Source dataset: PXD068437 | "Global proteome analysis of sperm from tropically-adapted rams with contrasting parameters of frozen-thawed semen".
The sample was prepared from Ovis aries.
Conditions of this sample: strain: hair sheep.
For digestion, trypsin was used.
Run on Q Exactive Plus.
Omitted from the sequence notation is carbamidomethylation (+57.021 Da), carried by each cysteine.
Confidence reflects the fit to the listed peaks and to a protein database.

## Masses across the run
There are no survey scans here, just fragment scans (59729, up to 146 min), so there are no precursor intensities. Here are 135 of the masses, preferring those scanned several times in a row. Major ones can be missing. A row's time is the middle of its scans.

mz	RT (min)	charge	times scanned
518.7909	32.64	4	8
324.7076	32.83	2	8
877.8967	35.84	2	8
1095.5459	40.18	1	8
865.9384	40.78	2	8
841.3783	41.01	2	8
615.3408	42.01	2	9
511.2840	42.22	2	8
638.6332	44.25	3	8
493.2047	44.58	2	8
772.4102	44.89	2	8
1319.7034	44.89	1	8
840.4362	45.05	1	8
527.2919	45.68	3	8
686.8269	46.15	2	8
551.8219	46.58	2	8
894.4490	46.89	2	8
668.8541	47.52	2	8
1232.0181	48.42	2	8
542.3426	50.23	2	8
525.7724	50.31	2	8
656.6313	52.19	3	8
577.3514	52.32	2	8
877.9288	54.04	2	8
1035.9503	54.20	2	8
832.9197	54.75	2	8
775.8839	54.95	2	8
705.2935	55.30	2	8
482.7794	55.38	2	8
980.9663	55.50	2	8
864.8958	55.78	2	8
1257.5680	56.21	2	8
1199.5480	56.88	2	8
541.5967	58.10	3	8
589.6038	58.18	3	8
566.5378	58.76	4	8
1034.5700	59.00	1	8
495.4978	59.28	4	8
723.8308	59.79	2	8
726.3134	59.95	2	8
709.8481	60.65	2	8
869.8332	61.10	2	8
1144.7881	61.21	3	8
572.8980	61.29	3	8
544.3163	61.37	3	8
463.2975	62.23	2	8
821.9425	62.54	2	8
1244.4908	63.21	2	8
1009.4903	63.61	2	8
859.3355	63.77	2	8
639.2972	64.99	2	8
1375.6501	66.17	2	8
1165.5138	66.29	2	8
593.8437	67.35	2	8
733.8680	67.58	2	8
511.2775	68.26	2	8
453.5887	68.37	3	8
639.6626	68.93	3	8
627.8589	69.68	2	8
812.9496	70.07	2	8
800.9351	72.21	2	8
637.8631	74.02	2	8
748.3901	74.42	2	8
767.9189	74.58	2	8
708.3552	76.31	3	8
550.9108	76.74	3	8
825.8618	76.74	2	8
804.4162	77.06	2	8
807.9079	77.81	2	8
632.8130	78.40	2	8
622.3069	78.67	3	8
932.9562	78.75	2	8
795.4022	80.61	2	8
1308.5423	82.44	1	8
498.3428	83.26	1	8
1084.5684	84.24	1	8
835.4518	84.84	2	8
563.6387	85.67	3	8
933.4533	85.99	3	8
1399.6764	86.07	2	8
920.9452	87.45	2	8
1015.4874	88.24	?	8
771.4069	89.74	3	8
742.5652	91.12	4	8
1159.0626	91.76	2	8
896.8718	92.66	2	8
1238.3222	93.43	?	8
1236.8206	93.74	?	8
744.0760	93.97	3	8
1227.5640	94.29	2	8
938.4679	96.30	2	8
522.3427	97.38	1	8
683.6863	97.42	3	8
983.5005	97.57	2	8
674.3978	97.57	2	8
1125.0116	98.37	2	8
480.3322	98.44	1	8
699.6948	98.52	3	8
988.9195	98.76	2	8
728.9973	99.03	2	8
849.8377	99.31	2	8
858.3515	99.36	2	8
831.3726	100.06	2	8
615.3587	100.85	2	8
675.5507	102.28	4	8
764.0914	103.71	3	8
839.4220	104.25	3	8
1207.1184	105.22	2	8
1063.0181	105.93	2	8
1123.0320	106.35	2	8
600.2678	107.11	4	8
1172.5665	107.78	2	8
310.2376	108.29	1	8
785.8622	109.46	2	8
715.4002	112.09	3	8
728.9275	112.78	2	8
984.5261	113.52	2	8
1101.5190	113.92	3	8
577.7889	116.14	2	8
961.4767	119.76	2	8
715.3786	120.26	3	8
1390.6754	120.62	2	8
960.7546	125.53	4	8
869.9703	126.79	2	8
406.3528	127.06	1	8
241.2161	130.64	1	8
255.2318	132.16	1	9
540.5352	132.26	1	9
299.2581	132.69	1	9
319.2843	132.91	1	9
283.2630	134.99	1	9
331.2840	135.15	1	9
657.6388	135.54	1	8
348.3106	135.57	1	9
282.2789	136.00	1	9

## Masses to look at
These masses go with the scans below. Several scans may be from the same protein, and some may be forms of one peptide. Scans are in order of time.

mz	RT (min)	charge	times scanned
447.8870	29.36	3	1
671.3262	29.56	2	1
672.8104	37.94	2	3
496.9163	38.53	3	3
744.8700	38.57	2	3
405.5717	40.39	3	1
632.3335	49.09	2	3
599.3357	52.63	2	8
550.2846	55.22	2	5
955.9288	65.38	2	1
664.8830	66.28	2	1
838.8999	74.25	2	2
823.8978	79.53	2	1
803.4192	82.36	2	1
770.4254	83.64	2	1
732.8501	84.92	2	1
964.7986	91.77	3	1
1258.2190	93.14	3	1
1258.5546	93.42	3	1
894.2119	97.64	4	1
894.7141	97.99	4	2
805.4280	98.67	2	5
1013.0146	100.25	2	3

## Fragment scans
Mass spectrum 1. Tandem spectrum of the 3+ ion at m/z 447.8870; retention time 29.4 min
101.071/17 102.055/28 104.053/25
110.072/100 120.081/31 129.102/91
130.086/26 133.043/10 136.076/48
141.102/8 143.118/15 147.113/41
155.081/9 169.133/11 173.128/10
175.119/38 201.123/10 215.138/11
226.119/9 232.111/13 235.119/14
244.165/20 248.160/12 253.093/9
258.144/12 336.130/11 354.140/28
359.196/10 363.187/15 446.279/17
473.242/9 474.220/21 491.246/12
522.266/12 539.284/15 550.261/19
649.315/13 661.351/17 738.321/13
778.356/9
Fragment annotation:
147.11: y1+
363.19: y3+
491.25: y4+
661.35: y6+
354.14: b3+
550.26: b5+
738.32: b7+
129.10: y1-H2O+
130.09: y1-NH3+
258.14: y2-H2O+
474.22: y4-NH3+
336.13: b3-H2O+
522.27: a5+
235.12: int(HP)
253.09: int(DH)
101.07: imm. Q
102.06: imm. E
104.05: imm. M
110.07: imm. H
Best hit: TDHPVMGIQSEK [high, 99%]
From: Enkurin, TRPC channel interacting protein (ENKUR, A0AC11CMS7)

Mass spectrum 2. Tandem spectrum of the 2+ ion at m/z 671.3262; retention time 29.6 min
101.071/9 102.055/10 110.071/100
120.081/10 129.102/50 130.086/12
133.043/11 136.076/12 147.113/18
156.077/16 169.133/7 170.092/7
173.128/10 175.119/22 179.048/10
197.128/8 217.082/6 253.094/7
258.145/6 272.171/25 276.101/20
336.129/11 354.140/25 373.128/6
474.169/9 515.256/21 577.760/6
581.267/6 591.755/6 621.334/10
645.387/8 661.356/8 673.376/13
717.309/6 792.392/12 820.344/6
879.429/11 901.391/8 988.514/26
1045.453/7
The same neutral mass as scan 1, at another charge and at about the same time. Shared peaks include that scan's b3+, y1+ and y6+.
Fragment annotation:
147.11: y1+
661.36: y6+
792.39: y7+
988.51: y9+
217.08: b2+
354.14: b3+
129.10: y1-H2O+
130.09: y1-NH3+
258.15: y2-H2O+
336.13: b3-H2O+
101.07: imm. Q
102.06: imm. E
110.07: imm. H
Best hit: TDHPVMGIQSEK [fairly high, 90%]
From: Enkurin, TRPC channel interacting protein (ENKUR, A0AC11CMS7)

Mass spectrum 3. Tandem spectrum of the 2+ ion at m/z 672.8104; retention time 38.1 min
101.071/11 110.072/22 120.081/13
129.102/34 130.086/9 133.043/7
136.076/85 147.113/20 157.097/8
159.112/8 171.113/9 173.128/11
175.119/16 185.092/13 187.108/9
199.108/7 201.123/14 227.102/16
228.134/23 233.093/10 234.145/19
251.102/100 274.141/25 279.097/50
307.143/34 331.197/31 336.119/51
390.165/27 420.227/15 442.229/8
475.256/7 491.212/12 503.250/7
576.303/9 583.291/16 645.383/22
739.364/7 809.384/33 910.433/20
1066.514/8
Fragment annotation:
147.11: y1+
307.14: y2+
420.23: y3+
583.29: y4+
809.38: y6+
910.43: y7+
1066.51: y9+
279.10: b2+
336.12: b3+
129.10: y1-H2O+
130.09: y1-NH3+
251.10: a2+
157.10: int(GV)
171.11: int(TP-CO)
173.13: int(VT-CO)
199.11: int(TP)
201.12: int(VT)
227.10: int(PE)
390.17: int(PEY)
491.21: int(TPEY)
503.25: int(PEYI)
133.04: imm. C(cam)
136.08: imm. Y
Best hit: DYGVTPEYICK [high, 99%]
From: Enkurin, TRPC channel interacting protein (ENKUR, A0AC11CMS7)

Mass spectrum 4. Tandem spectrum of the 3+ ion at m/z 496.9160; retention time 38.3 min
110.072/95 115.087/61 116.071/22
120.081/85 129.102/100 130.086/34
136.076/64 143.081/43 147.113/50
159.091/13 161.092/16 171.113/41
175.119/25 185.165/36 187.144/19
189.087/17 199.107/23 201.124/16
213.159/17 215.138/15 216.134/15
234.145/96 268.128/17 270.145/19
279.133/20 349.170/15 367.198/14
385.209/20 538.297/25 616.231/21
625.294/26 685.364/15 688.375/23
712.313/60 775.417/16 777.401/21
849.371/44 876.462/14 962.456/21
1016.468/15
Fragment annotation:
147.11: y1+
234.15: y2+
349.17: y3+
712.31: y6+
849.37: y7+
962.46: y8+
143.08: b2+
129.10: y1-H2O+
130.09: y1-NH3+
216.13: y2-H2O+
115.09: a2+
161.09: int(TS-CO)
171.11: int(PT-CO)
185.17: int(VL-CO)
189.09: int(TS)
199.11: int(PT)
213.16: int(VL)
270.15: int(APT)
385.21: int(PTSV)
110.07: imm. H
120.08: imm. F
Best hit: AAPTSVLHSFEDSK [high, 99%]
From: Lipocalin 12 (LCN12, A0AC11ALZ3)

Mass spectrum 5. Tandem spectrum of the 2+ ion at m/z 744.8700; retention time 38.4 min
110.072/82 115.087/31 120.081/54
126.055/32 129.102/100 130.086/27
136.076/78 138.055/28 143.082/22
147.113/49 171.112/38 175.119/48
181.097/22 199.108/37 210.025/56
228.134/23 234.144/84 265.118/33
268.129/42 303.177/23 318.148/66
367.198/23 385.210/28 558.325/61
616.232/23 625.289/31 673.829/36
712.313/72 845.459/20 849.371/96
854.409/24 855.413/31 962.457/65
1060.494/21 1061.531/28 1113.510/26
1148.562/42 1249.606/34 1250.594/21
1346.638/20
The same neutral mass as scan 4, at another charge and at about the same time. Shared peaks include scan 4's b2+, y1+, y2+, y6+, y7+ and y8+.
Fragment annotation:
147.11: y1+
234.14: y2+
625.29: y5+
712.31: y6+
849.37: y7+
962.46: y8+
1061.53: y9+
1148.56: y10+
1249.61: y11+
1346.64: y12+
673.83: y12++
143.08: b2+
129.10: y1-H2O+
130.09: y1-NH3+
115.09: a2+
171.11: int(PT-CO)
181.10: int(PT-H2O)
199.11: int(PT)
385.21: int(PTSV)
110.07: imm. H
120.08: imm. F
Best hit: AAPTSVLHSFEDSK [high, 99%]
From: Lipocalin 12 (LCN12, A0AC11ALZ3)

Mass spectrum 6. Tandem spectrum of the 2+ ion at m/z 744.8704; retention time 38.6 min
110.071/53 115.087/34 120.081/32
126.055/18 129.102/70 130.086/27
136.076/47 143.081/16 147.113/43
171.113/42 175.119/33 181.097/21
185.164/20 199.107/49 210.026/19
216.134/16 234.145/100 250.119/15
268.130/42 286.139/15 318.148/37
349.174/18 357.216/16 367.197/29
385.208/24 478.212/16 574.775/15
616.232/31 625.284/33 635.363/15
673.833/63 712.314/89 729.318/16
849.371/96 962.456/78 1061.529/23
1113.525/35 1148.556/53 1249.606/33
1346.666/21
Same neutral mass as scan 4, in a different charge state and at about the same time. Shared peaks include scan 4's b2+, y1+, y2+, y3+, y6+, y7+ and y8+.
Fragment annotation:
147.11: y1+
234.15: y2+
349.17: y3+
478.21: y4+
625.28: y5+
712.31: y6+
849.37: y7+
962.46: y8+
1061.53: y9+
1148.56: y10+
1249.61: y11+
1346.67: y12+
673.83: y12++
143.08: b2+
129.10: y1-H2O+
130.09: y1-NH3+
216.13: y2-H2O+
115.09: a2+
171.11: int(PT-CO)
181.10: int(PT-H2O)
199.11: int(PT)
268.13: int(PTS-H2O)
286.14: int(PTS)
385.21: int(PTSV)
110.07: imm. H
120.08: imm. F
Best hit: AAPTSVLHSFEDSK [high, 99%]
From: Lipocalin 12 (LCN12, A0AC11ALZ3)

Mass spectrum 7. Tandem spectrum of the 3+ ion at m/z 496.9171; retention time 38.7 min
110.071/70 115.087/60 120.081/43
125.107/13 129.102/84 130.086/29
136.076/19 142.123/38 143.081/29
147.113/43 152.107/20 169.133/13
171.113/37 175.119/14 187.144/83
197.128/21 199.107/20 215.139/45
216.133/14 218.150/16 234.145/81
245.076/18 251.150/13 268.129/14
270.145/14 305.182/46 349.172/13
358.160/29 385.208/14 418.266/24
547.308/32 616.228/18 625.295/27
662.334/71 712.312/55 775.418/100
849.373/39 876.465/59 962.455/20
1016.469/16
Same neutral mass as scan 6, in a different charge state and at about the same time. Recurring here: that scan's b2+, y1+, y2+, y3+, y6+, y7+ and y8+.
Fragment annotation:
147.11: y1+
234.15: y2+
349.17: y3+
712.31: y6+
849.37: y7+
962.46: y8+
143.08: b2+
129.10: y1-H2O+
130.09: y1-NH3+
216.13: y2-H2O+
115.09: a2+
270.15: int(APT)
385.21: int(PTSV)
110.07: imm. H
120.08: imm. F
Best hit: AAPTSVLHSFEDSK [high, 99%]
From: Lipocalin 12 (LCN12, A0AC11ALZ3)

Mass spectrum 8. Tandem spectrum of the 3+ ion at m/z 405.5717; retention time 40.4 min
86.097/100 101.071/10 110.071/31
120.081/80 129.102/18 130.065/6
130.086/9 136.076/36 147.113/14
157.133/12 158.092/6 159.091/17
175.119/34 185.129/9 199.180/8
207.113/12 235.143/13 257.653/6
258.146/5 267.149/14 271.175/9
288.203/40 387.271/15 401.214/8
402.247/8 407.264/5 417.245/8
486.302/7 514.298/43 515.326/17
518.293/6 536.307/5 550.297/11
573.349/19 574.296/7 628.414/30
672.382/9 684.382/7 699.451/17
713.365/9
Fragment annotation:
175.12: y1+
288.20: y2+
387.27: y3+
573.35: y4+
401.21: b4+
514.30: b5+
257.65: b5++
158.09: y1-NH3+
271.18: y2-NH3+
684.38: y5-NH3+
120.08: b2-H2O++
486.30: a5+
258.15: int(SGL)
86.10: imm. L/I
101.07: imm. Q
159.09: imm. W
Best hit: KQSGLQWVLR [high, 99%]
From: Lipocalin 12 (LCN12, A0AC11ALZ3)

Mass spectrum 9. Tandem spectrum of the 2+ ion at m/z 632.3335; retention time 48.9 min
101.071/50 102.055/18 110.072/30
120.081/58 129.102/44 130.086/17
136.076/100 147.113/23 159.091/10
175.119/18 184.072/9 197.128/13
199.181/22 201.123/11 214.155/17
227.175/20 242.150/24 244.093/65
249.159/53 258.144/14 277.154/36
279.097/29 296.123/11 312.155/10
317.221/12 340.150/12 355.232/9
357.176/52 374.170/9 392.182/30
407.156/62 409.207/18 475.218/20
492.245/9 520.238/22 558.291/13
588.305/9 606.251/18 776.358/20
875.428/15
Fragment annotation:
147.11: y1+
606.25: b5+
776.36: b7+
875.43: b8+
129.10: y1-H2O+
130.09: y1-NH3+
258.14: y2-H2O+
197.13: a2+
101.07: imm. Q
102.06: imm. E
110.07: imm. H
Best hit: (pyro)-QLEHDIGVLEK [fairly high, 90%]
From: Enkurin, TRPC channel interacting protein (ENKUR, A0AC11CMS7)

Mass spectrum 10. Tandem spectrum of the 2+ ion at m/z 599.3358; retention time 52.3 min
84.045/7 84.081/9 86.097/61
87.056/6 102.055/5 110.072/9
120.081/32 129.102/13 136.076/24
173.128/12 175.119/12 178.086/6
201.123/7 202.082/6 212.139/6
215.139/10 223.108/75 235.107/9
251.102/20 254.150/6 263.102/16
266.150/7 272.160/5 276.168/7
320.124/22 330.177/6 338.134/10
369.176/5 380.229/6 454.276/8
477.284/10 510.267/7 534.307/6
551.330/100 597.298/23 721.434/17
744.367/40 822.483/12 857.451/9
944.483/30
Fragment annotation: no assignments
Best hit: unassigned
Seems to contain ions of: SYSIFSYATR, 2+, precursor 597.79. Ions: y1+ 175.12, b2+ 251.10, y2+ 276.17, b3+ 338.13, y4+ 510.27, y5+ 597.30, y6+ 744.37, y7+ 857.45, y8+ 944.48

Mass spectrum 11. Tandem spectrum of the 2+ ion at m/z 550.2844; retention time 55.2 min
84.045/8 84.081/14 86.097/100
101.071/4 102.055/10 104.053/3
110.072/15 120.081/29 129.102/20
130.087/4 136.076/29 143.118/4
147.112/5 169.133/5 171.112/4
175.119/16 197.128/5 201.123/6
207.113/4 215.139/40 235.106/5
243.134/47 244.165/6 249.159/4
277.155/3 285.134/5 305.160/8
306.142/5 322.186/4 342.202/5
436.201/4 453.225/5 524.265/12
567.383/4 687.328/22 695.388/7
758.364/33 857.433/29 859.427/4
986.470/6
Fragment annotation:
175.12: y1+
322.19: y2+
453.23: y3+
524.27: y4+
687.33: y5+
758.36: y6+
857.43: y7+
986.47: y8+
243.13: b2+
342.20: b3+
305.16: y2-NH3+
436.20: y3-NH3+
215.14: a2+
143.12: int(VA-CO)
171.11: int(VA)
207.11: int(AY-CO)
235.11: int(AY)
306.14: int(AYA)
84.05: imm. E-H2O
86.10: imm. L/I
102.06: imm. E
104.05: imm. M
120.08: imm. F
136.08: imm. Y
Best hit: LEVAYAMFR [high, 99%]
From: Lipocalin 12 (LCN12, A0AC11ALZ3)

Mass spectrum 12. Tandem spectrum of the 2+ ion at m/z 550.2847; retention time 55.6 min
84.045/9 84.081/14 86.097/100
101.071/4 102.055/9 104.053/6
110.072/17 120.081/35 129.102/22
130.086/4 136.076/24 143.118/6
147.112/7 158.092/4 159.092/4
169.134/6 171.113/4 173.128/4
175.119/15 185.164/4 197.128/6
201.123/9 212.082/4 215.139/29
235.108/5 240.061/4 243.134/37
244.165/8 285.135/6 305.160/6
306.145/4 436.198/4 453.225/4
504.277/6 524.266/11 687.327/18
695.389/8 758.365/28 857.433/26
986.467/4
Same precursor as scan 11 and at about the same time. The peaks in common include that scan's b2+, y1+, y3+, y4+, y5+, y6+, y7+ and y8+.
Fragment annotation:
175.12: y1+
453.23: y3+
524.27: y4+
687.33: y5+
758.37: y6+
857.43: y7+
986.47: y8+
243.13: b2+
158.09: y1-NH3+
305.16: y2-NH3+
436.20: y3-NH3+
215.14: a2+
143.12: int(VA-CO)
171.11: int(VA)
235.11: int(AY)
306.15: int(AYA)
84.05: imm. E-H2O
86.10: imm. L/I
102.06: imm. E
104.05: imm. M
120.08: imm. F
136.08: imm. Y
Best hit: LEVAYAMFR [high, 99%]
From: Lipocalin 12 (LCN12, A0AC11ALZ3)

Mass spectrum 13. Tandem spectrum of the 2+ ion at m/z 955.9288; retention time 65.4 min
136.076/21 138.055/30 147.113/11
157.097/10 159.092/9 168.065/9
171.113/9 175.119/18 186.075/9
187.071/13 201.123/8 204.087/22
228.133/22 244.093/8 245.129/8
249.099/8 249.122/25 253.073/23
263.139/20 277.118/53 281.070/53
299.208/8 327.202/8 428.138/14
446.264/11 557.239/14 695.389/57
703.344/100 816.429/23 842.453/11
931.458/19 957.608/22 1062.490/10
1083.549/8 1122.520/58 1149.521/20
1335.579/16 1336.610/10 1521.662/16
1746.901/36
Fragment annotation:
147.11: y1+
446.26: y4+
703.34: y6+
816.43: y7+
931.46: y8+
1062.49: y9+
1149.52: y10+
1335.58: y12+
1521.66: y14+
277.12: b2+
249.12: a2+
244.09: int(GEG)
557.24: int(PCGLE)
Best hit: FEIGEGESMDLPCGLEK [high, 99%]
From: FKBP prolyl isomerase 4 (FKBP4, A0AC11BQM0)

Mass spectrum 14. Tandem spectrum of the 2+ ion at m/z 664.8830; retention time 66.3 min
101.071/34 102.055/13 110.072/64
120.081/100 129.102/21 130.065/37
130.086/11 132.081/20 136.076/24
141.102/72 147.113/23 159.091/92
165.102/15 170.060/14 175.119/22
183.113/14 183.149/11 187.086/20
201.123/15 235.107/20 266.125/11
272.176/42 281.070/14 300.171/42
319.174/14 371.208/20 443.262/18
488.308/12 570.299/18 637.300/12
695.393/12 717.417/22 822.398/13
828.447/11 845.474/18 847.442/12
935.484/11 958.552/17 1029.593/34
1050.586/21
Fragment annotation:
147.11: y1+
488.31: y4+
717.42: y6+
845.47: y7+
958.55: y8+
1029.59: y9+
300.17: b2+
371.21: b3+
129.10: y1-H2O+
130.09: y1-NH3+
828.45: y7-NH3+
695.39: b6-H2O+
272.18: a2+
101.07: imm. Q
159.09: imm. W
Best hit: IWAIQTQLLDK [high, 99%]
From: Lipocalin 12 (LCN12, A0AC11ALZ3)

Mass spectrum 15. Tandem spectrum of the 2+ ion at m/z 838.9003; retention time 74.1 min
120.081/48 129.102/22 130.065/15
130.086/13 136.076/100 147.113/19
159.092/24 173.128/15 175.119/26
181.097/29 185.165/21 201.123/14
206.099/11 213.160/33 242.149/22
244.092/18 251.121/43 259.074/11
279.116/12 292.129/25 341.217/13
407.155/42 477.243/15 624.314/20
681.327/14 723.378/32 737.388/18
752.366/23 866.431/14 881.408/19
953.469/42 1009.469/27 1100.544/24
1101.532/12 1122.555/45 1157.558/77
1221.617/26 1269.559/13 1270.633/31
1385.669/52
Fragment annotation:
175.12: y1+
477.24: y4+
624.31: y5+
737.39: y6+
866.43: y7+
953.47: y8+
1100.54: y9+
1157.56: y10+
1270.63: y11+
1385.67: y12+
292.13: b2+
407.16: b3+
244.09: int(QD)
120.08: imm. F
136.08: imm. Y
Best hit: YQDLGFSEIFTNSR [high, 99%]
From: Uncharacterized protein (JEQ12_010399, A0A836CS67)
Probably mixed in: VLLQVLQEASQQYR, 2+, precursor 837.96. Ions: b2+ 213.16, y5+ 681.33, y6+ 752.37, y7+ 881.41, y8+ 1009.47, y9+ 1122.56, y10+ 1221.62

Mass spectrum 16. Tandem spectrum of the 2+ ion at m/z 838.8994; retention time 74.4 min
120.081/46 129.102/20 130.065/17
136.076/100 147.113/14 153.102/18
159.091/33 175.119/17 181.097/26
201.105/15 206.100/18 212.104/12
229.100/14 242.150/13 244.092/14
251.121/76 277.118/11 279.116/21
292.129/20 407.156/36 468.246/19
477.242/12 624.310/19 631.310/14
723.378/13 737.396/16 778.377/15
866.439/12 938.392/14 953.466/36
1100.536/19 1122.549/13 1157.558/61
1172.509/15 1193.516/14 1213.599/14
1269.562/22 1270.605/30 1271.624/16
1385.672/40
The same precursor as scan 15 and at about the same time. Shared peaks include that scan's y4+, y5+, y6+, y7+, y8+, y9+, y10+ and y12+.
Fragment annotation:
175.12: y1+
477.24: y4+
624.31: y5+
737.40: y6+
866.44: y7+
953.47: y8+
1100.54: y9+
1157.56: y10+
1385.67: y12+
292.13: b2+
407.16: b3+
244.09: int(QD)
120.08: imm. F
136.08: imm. Y
Best hit: YQDLGFSEIFTNSR [high, 99%]
From: Uncharacterized protein (JEQ12_010399, A0A836CS67)

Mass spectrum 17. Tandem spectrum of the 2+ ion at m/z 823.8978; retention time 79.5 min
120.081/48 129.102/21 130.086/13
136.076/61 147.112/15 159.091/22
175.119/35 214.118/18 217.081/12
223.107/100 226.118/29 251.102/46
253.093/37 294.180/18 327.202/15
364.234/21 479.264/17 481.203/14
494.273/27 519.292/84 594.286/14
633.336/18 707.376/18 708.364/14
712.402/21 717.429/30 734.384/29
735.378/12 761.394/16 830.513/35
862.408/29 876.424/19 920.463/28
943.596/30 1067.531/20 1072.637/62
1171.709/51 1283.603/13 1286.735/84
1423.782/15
Fragment annotation:
147.11: y1+
294.18: y2+
519.29: y4+
633.34: y5+
734.38: y6+
920.46: y7+
1067.53: y8+
1283.60: y10+
251.10: b2+
129.10: y1-H2O+
130.09: y1-NH3+
223.11: a2+
217.08: int(DT)
226.12: int(PQ)
120.08: imm. F
136.08: imm. Y
159.09: imm. W
Best hit: SYLDTFWTNPQFK [high, 99%]
From: a variant or close relative of Uncharacterized protein (JEQ12_010399, A0A836CS67)

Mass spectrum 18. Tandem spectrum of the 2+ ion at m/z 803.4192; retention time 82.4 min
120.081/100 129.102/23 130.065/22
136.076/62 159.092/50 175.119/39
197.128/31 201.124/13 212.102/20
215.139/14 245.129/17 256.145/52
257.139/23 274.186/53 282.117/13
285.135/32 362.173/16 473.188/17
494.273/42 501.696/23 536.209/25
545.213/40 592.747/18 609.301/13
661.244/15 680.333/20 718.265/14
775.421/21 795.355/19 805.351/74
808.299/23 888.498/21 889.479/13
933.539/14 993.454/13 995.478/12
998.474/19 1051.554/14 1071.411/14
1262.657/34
Fragment annotation:
175.12: y1+
274.19: y2+
888.50: y7+
1051.55: y8+
1262.66: y10+
215.14: b2+
197.13: b2-H2O+
136.08: imm. Y
Best hit: LTEPNYLCLLDVR [high, 99%]
From: Serine/threonine/tyrosine interacting like 1 (STYXL1, A0AC11CHK8)

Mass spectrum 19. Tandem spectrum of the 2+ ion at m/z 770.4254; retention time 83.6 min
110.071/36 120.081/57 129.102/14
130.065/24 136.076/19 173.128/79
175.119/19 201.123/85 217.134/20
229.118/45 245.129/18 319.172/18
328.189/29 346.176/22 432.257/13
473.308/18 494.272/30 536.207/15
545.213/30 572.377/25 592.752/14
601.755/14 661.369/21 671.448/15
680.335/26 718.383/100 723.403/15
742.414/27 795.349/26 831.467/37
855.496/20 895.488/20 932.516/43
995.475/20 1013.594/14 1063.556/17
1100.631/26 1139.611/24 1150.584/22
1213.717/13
Fragment annotation:
723.40: y6+
895.49: y8+
1139.61: y10+
201.12: b2+
129.10: y1-H2O+
661.37: y12-H2O++
718.38: y13-NH3++
173.13: a2+
346.18: int(PFT)
120.08: imm. F
Best hit: SLLSPFTATFTLNK [fairly high, 90%]
From: Lipocalin 12 (LCN12, A0AC11ALZ3)
Probably mixed in: LDVLSNDLVVNVLK, 2+, precursor 770.95. Ions: b2+ 229.12, b3+ 328.19, y4+ 473.31, y5+ 572.38, y6+ 671.45, y9+ 1013.59, y10+ 1100.63, y11+ 1213.72

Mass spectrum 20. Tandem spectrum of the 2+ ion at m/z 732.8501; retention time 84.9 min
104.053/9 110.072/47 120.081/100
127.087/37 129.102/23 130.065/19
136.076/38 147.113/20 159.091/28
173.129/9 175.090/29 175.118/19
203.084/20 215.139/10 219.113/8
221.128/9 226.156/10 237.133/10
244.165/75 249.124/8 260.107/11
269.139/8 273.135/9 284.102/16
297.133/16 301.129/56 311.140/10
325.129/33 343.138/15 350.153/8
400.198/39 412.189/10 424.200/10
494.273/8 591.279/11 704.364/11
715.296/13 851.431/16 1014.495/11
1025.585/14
Fragment annotation:
147.11: y1+
244.17: y2+
591.28: y5+
704.36: y6+
851.43: y7+
1014.50: y8+
203.08: b2+
350.15: b3+
129.10: y1-H2O+
226.16: y2-H2O+
175.09: a2+
215.14: int(LT)
221.13: int(FT-CO)
249.12: int(FT)
311.14: int(YF)
412.19: int(FTY)
104.05: imm. M
120.08: imm. F
136.08: imm. Y
Best hit: AMFTYFLTMDPK [high, 99%]
From: Uncharacterized protein (JEQ12_010399, A0A836CS67)

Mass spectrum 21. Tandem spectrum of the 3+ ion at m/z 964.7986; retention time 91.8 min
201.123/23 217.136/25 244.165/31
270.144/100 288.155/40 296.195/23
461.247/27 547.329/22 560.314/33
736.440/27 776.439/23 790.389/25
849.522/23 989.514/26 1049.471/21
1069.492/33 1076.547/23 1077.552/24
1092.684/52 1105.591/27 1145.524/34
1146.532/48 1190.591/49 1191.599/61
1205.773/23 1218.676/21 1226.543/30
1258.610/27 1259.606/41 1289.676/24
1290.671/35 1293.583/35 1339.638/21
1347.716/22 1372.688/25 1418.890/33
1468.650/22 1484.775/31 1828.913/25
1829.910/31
Fragment annotation:
547.33: y5+
776.44: y7+
1105.59: y10+
1218.68: y11+
1347.72: y12+
1484.78: y13+
1828.91: y16+
288.16: b3+
1076.55: y19-H2O++
270.14: b3-H2O+
1829.91: y16+ isotope
Best hit: SSLMGCSIEVTNEHELESLTQGMLVK [fairly high, 90%]
From: Uncharacterized protein (JEQ12_010399, A0A836CS67)

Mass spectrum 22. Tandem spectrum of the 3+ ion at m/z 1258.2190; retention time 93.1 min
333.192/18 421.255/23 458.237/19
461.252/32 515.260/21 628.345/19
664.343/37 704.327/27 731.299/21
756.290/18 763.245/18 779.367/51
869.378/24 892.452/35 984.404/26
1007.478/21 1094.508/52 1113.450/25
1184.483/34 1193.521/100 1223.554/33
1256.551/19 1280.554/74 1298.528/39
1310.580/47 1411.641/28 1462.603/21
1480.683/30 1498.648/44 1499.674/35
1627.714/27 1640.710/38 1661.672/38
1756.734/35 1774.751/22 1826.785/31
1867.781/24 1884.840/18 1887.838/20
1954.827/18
Fragment annotation:
421.26: y3+
664.34: y5+
779.37: y6+
892.45: y7+
1007.48: y8+
1094.51: y9+
1223.55: y10+
1310.58: y11+
1411.64: y12+
1627.71: y14+
1756.73: y15+
756.29: b6+
869.38: b7+
984.40: b8+
1113.45: b9+
1184.48: b10+
1298.53: b11+
731.30: b12++
1661.67: b14+
1774.75: b15+
1887.84: b16+
1867.78: y16-NH3+
1499.67: y26-H2O++
Best hit: HSESWELDEANYAELLQEESTSESDIDQDFVR via the M+1 peak [high, 99%]
From: Uncharacterized protein (JEQ12_010399, A0A836CS67)

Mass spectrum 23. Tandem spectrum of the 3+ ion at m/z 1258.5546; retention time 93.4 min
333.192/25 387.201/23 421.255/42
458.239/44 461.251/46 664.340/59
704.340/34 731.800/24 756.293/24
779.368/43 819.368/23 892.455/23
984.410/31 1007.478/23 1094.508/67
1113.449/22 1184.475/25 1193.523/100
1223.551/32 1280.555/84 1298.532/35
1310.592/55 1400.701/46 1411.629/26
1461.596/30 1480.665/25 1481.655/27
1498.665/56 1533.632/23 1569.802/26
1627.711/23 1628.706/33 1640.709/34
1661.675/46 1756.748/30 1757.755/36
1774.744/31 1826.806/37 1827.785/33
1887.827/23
Fragment annotation:
421.26: y3+
664.34: y5+
779.37: y6+
892.46: y7+
1007.48: y8+
1094.51: y9+
1223.55: y10+
1310.59: y11+
1411.63: y12+
1498.67: y13+
1627.71: y14+
1756.75: y15+
756.29: b6+
984.41: b8+
1113.45: b9+
1184.48: b10+
1298.53: b11+
1461.60: b12+
1661.68: b14+
1774.74: b15+
1887.83: b16+
1480.67: y13-H2O+
1481.66: y13-NH3+
1628.71: y14+ isotope
1757.76: y15+ isotope
Best hit: HSESWELDEANYAELLQEESTSESDIDQDFVR via the M+2 peak [high, 99%]
From: Uncharacterized protein (JEQ12_010399, A0A836CS67)

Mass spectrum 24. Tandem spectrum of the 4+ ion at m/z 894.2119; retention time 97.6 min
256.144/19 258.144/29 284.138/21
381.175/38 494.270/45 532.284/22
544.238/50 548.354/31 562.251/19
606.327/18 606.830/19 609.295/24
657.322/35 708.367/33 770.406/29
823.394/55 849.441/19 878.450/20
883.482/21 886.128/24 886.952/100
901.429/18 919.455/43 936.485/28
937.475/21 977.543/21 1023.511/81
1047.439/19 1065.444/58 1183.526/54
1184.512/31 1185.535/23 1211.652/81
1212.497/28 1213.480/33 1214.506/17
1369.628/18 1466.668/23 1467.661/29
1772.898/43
Fragment annotation:
548.35: y4+
849.44: y7+
977.54: y8+
1211.65: y10+
606.33: y10++
1772.90: y15+
886.95: y15++
919.46: b8+
878.45: y15-NH3++
901.43: b8-H2O+
381.18: int(PPGE)
544.24: int(PPGEY)
562.25: int(PSTFE)
657.32: int(PPGEYI)
606.83: y10++ isotope
Best hit: EVSSQFQLPPGEYIIIPSTFEPHKDADFLLR [low, 60%]
From: Uncharacterized protein (JEQ12_010399, A0A836CS67), if the peptide is right

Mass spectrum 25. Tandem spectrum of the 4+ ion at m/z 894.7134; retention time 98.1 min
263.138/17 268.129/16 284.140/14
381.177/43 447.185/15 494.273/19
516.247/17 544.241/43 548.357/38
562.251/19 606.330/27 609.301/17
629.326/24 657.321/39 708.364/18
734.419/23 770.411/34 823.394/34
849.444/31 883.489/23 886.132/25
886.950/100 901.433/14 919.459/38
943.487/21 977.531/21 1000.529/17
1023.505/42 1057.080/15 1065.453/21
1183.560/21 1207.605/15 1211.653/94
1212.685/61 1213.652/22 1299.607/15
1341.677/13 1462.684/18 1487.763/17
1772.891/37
Fragment annotation:
548.36: y4+
734.42: y6+
849.44: y7+
977.53: y8+
1211.65: y10+
606.33: y10++
1487.76: y12+
1772.89: y15+
886.95: y15++
943.49: y16++
629.33: y16+++
919.46: b8+
1299.61: b12+
1462.68: b13+
901.43: b8-H2O+
381.18: int(PPGE)
447.19: int(PGEY)
544.24: int(PPGEY)
562.25: int(PSTFE)
657.32: int(PPGEYI)
Best hit: EVSSQFQLPPGEYIIIPSTFEPHKDADFLLR via the M+2 peak [fairly high, 90%]
From: Uncharacterized protein (JEQ12_010399, A0A836CS67)

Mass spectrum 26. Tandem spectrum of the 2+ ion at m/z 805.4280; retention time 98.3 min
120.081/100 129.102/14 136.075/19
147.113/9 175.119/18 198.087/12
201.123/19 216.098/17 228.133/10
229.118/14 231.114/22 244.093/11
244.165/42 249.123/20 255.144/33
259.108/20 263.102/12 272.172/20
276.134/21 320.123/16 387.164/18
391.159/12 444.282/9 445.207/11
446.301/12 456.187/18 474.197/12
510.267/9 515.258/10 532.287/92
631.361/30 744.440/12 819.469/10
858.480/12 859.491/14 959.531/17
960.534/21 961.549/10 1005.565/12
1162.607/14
Fragment annotation:
147.11: y1+
244.17: y2+
444.28: y4+
819.47: y7+
1005.57: y9+
129.10: y1-H2O+
259.11: b2-H2O+
387.16: b3-H2O+
474.20: b4-H2O+
249.12: a2+
120.08: imm. F
Best hit: EFQSLSVFIDSIPK [fairly high, 90%]
From: Enkurin, TRPC channel interacting protein (ENKUR, A0AC11CMS7)

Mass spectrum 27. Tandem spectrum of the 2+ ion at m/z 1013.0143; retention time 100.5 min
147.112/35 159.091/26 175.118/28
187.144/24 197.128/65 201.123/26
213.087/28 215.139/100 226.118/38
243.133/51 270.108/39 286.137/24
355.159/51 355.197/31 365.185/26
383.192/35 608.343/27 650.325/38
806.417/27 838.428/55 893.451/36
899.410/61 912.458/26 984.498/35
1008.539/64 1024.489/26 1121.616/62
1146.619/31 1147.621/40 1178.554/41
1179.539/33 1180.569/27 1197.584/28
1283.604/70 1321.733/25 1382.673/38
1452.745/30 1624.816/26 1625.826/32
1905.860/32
Fragment annotation:
147.11: y1+
608.34: y5+
838.43: y7+
1008.54: y9+
1121.62: y10+
1321.73: y12+
1624.82: y15+
270.11: b3-H2O+
383.19: b4-H2O+
286.14: int(IGD)
1625.83: y15+ isotope
Best hit: EGTIGDMSILGITESFQVK [fairly high, 90%]
From: T-complex protein 1 subunit beta (JEQ12_014498, A0A836AH40)

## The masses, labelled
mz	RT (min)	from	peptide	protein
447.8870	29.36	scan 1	TDHPVMGIQSEK	ENKUR
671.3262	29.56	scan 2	TDHPVMGIQSEK	ENKUR
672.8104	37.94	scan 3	DYGVTPEYICK	ENKUR
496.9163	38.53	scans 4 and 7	AAPTSVLHSFEDSK	LCN12
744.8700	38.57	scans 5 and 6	AAPTSVLHSFEDSK	LCN12
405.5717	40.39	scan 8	KQSGLQWVLR	LCN12
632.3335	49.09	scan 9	(pyro)-QLEHDIGVLEK	ENKUR
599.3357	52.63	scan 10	unknown	-
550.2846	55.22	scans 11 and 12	LEVAYAMFR	LCN12
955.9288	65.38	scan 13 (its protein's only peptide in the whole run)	FEIGEGESMDLPCGLEK	FKBP4 (rests on one peptide)
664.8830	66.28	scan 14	IWAIQTQLLDK	LCN12
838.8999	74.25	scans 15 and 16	YQDLGFSEIFTNSR	Uncharacterized protein (A0A836CS67)
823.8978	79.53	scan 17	SYLDTFWTNPQFK	a variant or close relative of Uncharacterized protein (A0A836CS67)
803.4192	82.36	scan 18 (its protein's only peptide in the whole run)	LTEPNYLCLLDVR	STYXL1 (rests on one peptide)
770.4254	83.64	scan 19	SLLSPFTATFTLNK	LCN12
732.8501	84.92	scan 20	AMFTYFLTMDPK	Uncharacterized protein (A0A836CS67)
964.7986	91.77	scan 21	SSLMGCSIEVTNEHELESLTQGMLVK	Uncharacterized protein (A0A836CS67)
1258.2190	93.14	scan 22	HSESWELDEANYAELLQEESTSESDIDQDFVR via the M+1 peak	Uncharacterized protein (A0A836CS67)
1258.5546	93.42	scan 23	HSESWELDEANYAELLQEESTSESDIDQDFVR via the M+2 peak	Uncharacterized protein (A0A836CS67)
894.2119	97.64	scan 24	EVSSQFQLPPGEYIIIPSTFEPHKDADFLLR (uncertain)	Uncharacterized protein (A0A836CS67), if the peptide is right
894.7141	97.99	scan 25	EVSSQFQLPPGEYIIIPSTFEPHKDADFLLR via the M+2 peak	Uncharacterized protein (A0A836CS67)
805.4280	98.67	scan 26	EFQSLSVFIDSIPK	ENKUR
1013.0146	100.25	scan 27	EGTIGDMSILGITESFQVK	T-complex protein 1 subunit beta (A0A836AH40)

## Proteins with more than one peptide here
- Scans 1, 2, 3, 9 and 26: 4 peptides of Enkurin, TRPC channel interacting protein (ENKUR, A0AC11CMS7). These scans cover residues 95-106, 153-163, 213-226 and 239-249 of its 259 residues.
- Scans 4, 5, 6, 7, 8, 11, 12, 14 and 19: 5 peptides of Lipocalin 12 (LCN12, A0AC11ALZ3). These scans cover residues 26-39, 60-73, 77-85, 137-146 and 153-163 of its 193 residues.
- Scans 15, 16, 17, 20, 21, 22, 23 and 25: 6 peptides of Uncharacterized protein (JEQ12_010399, A0A836CS67) or of its close relatives. Scan 24 may belong here too.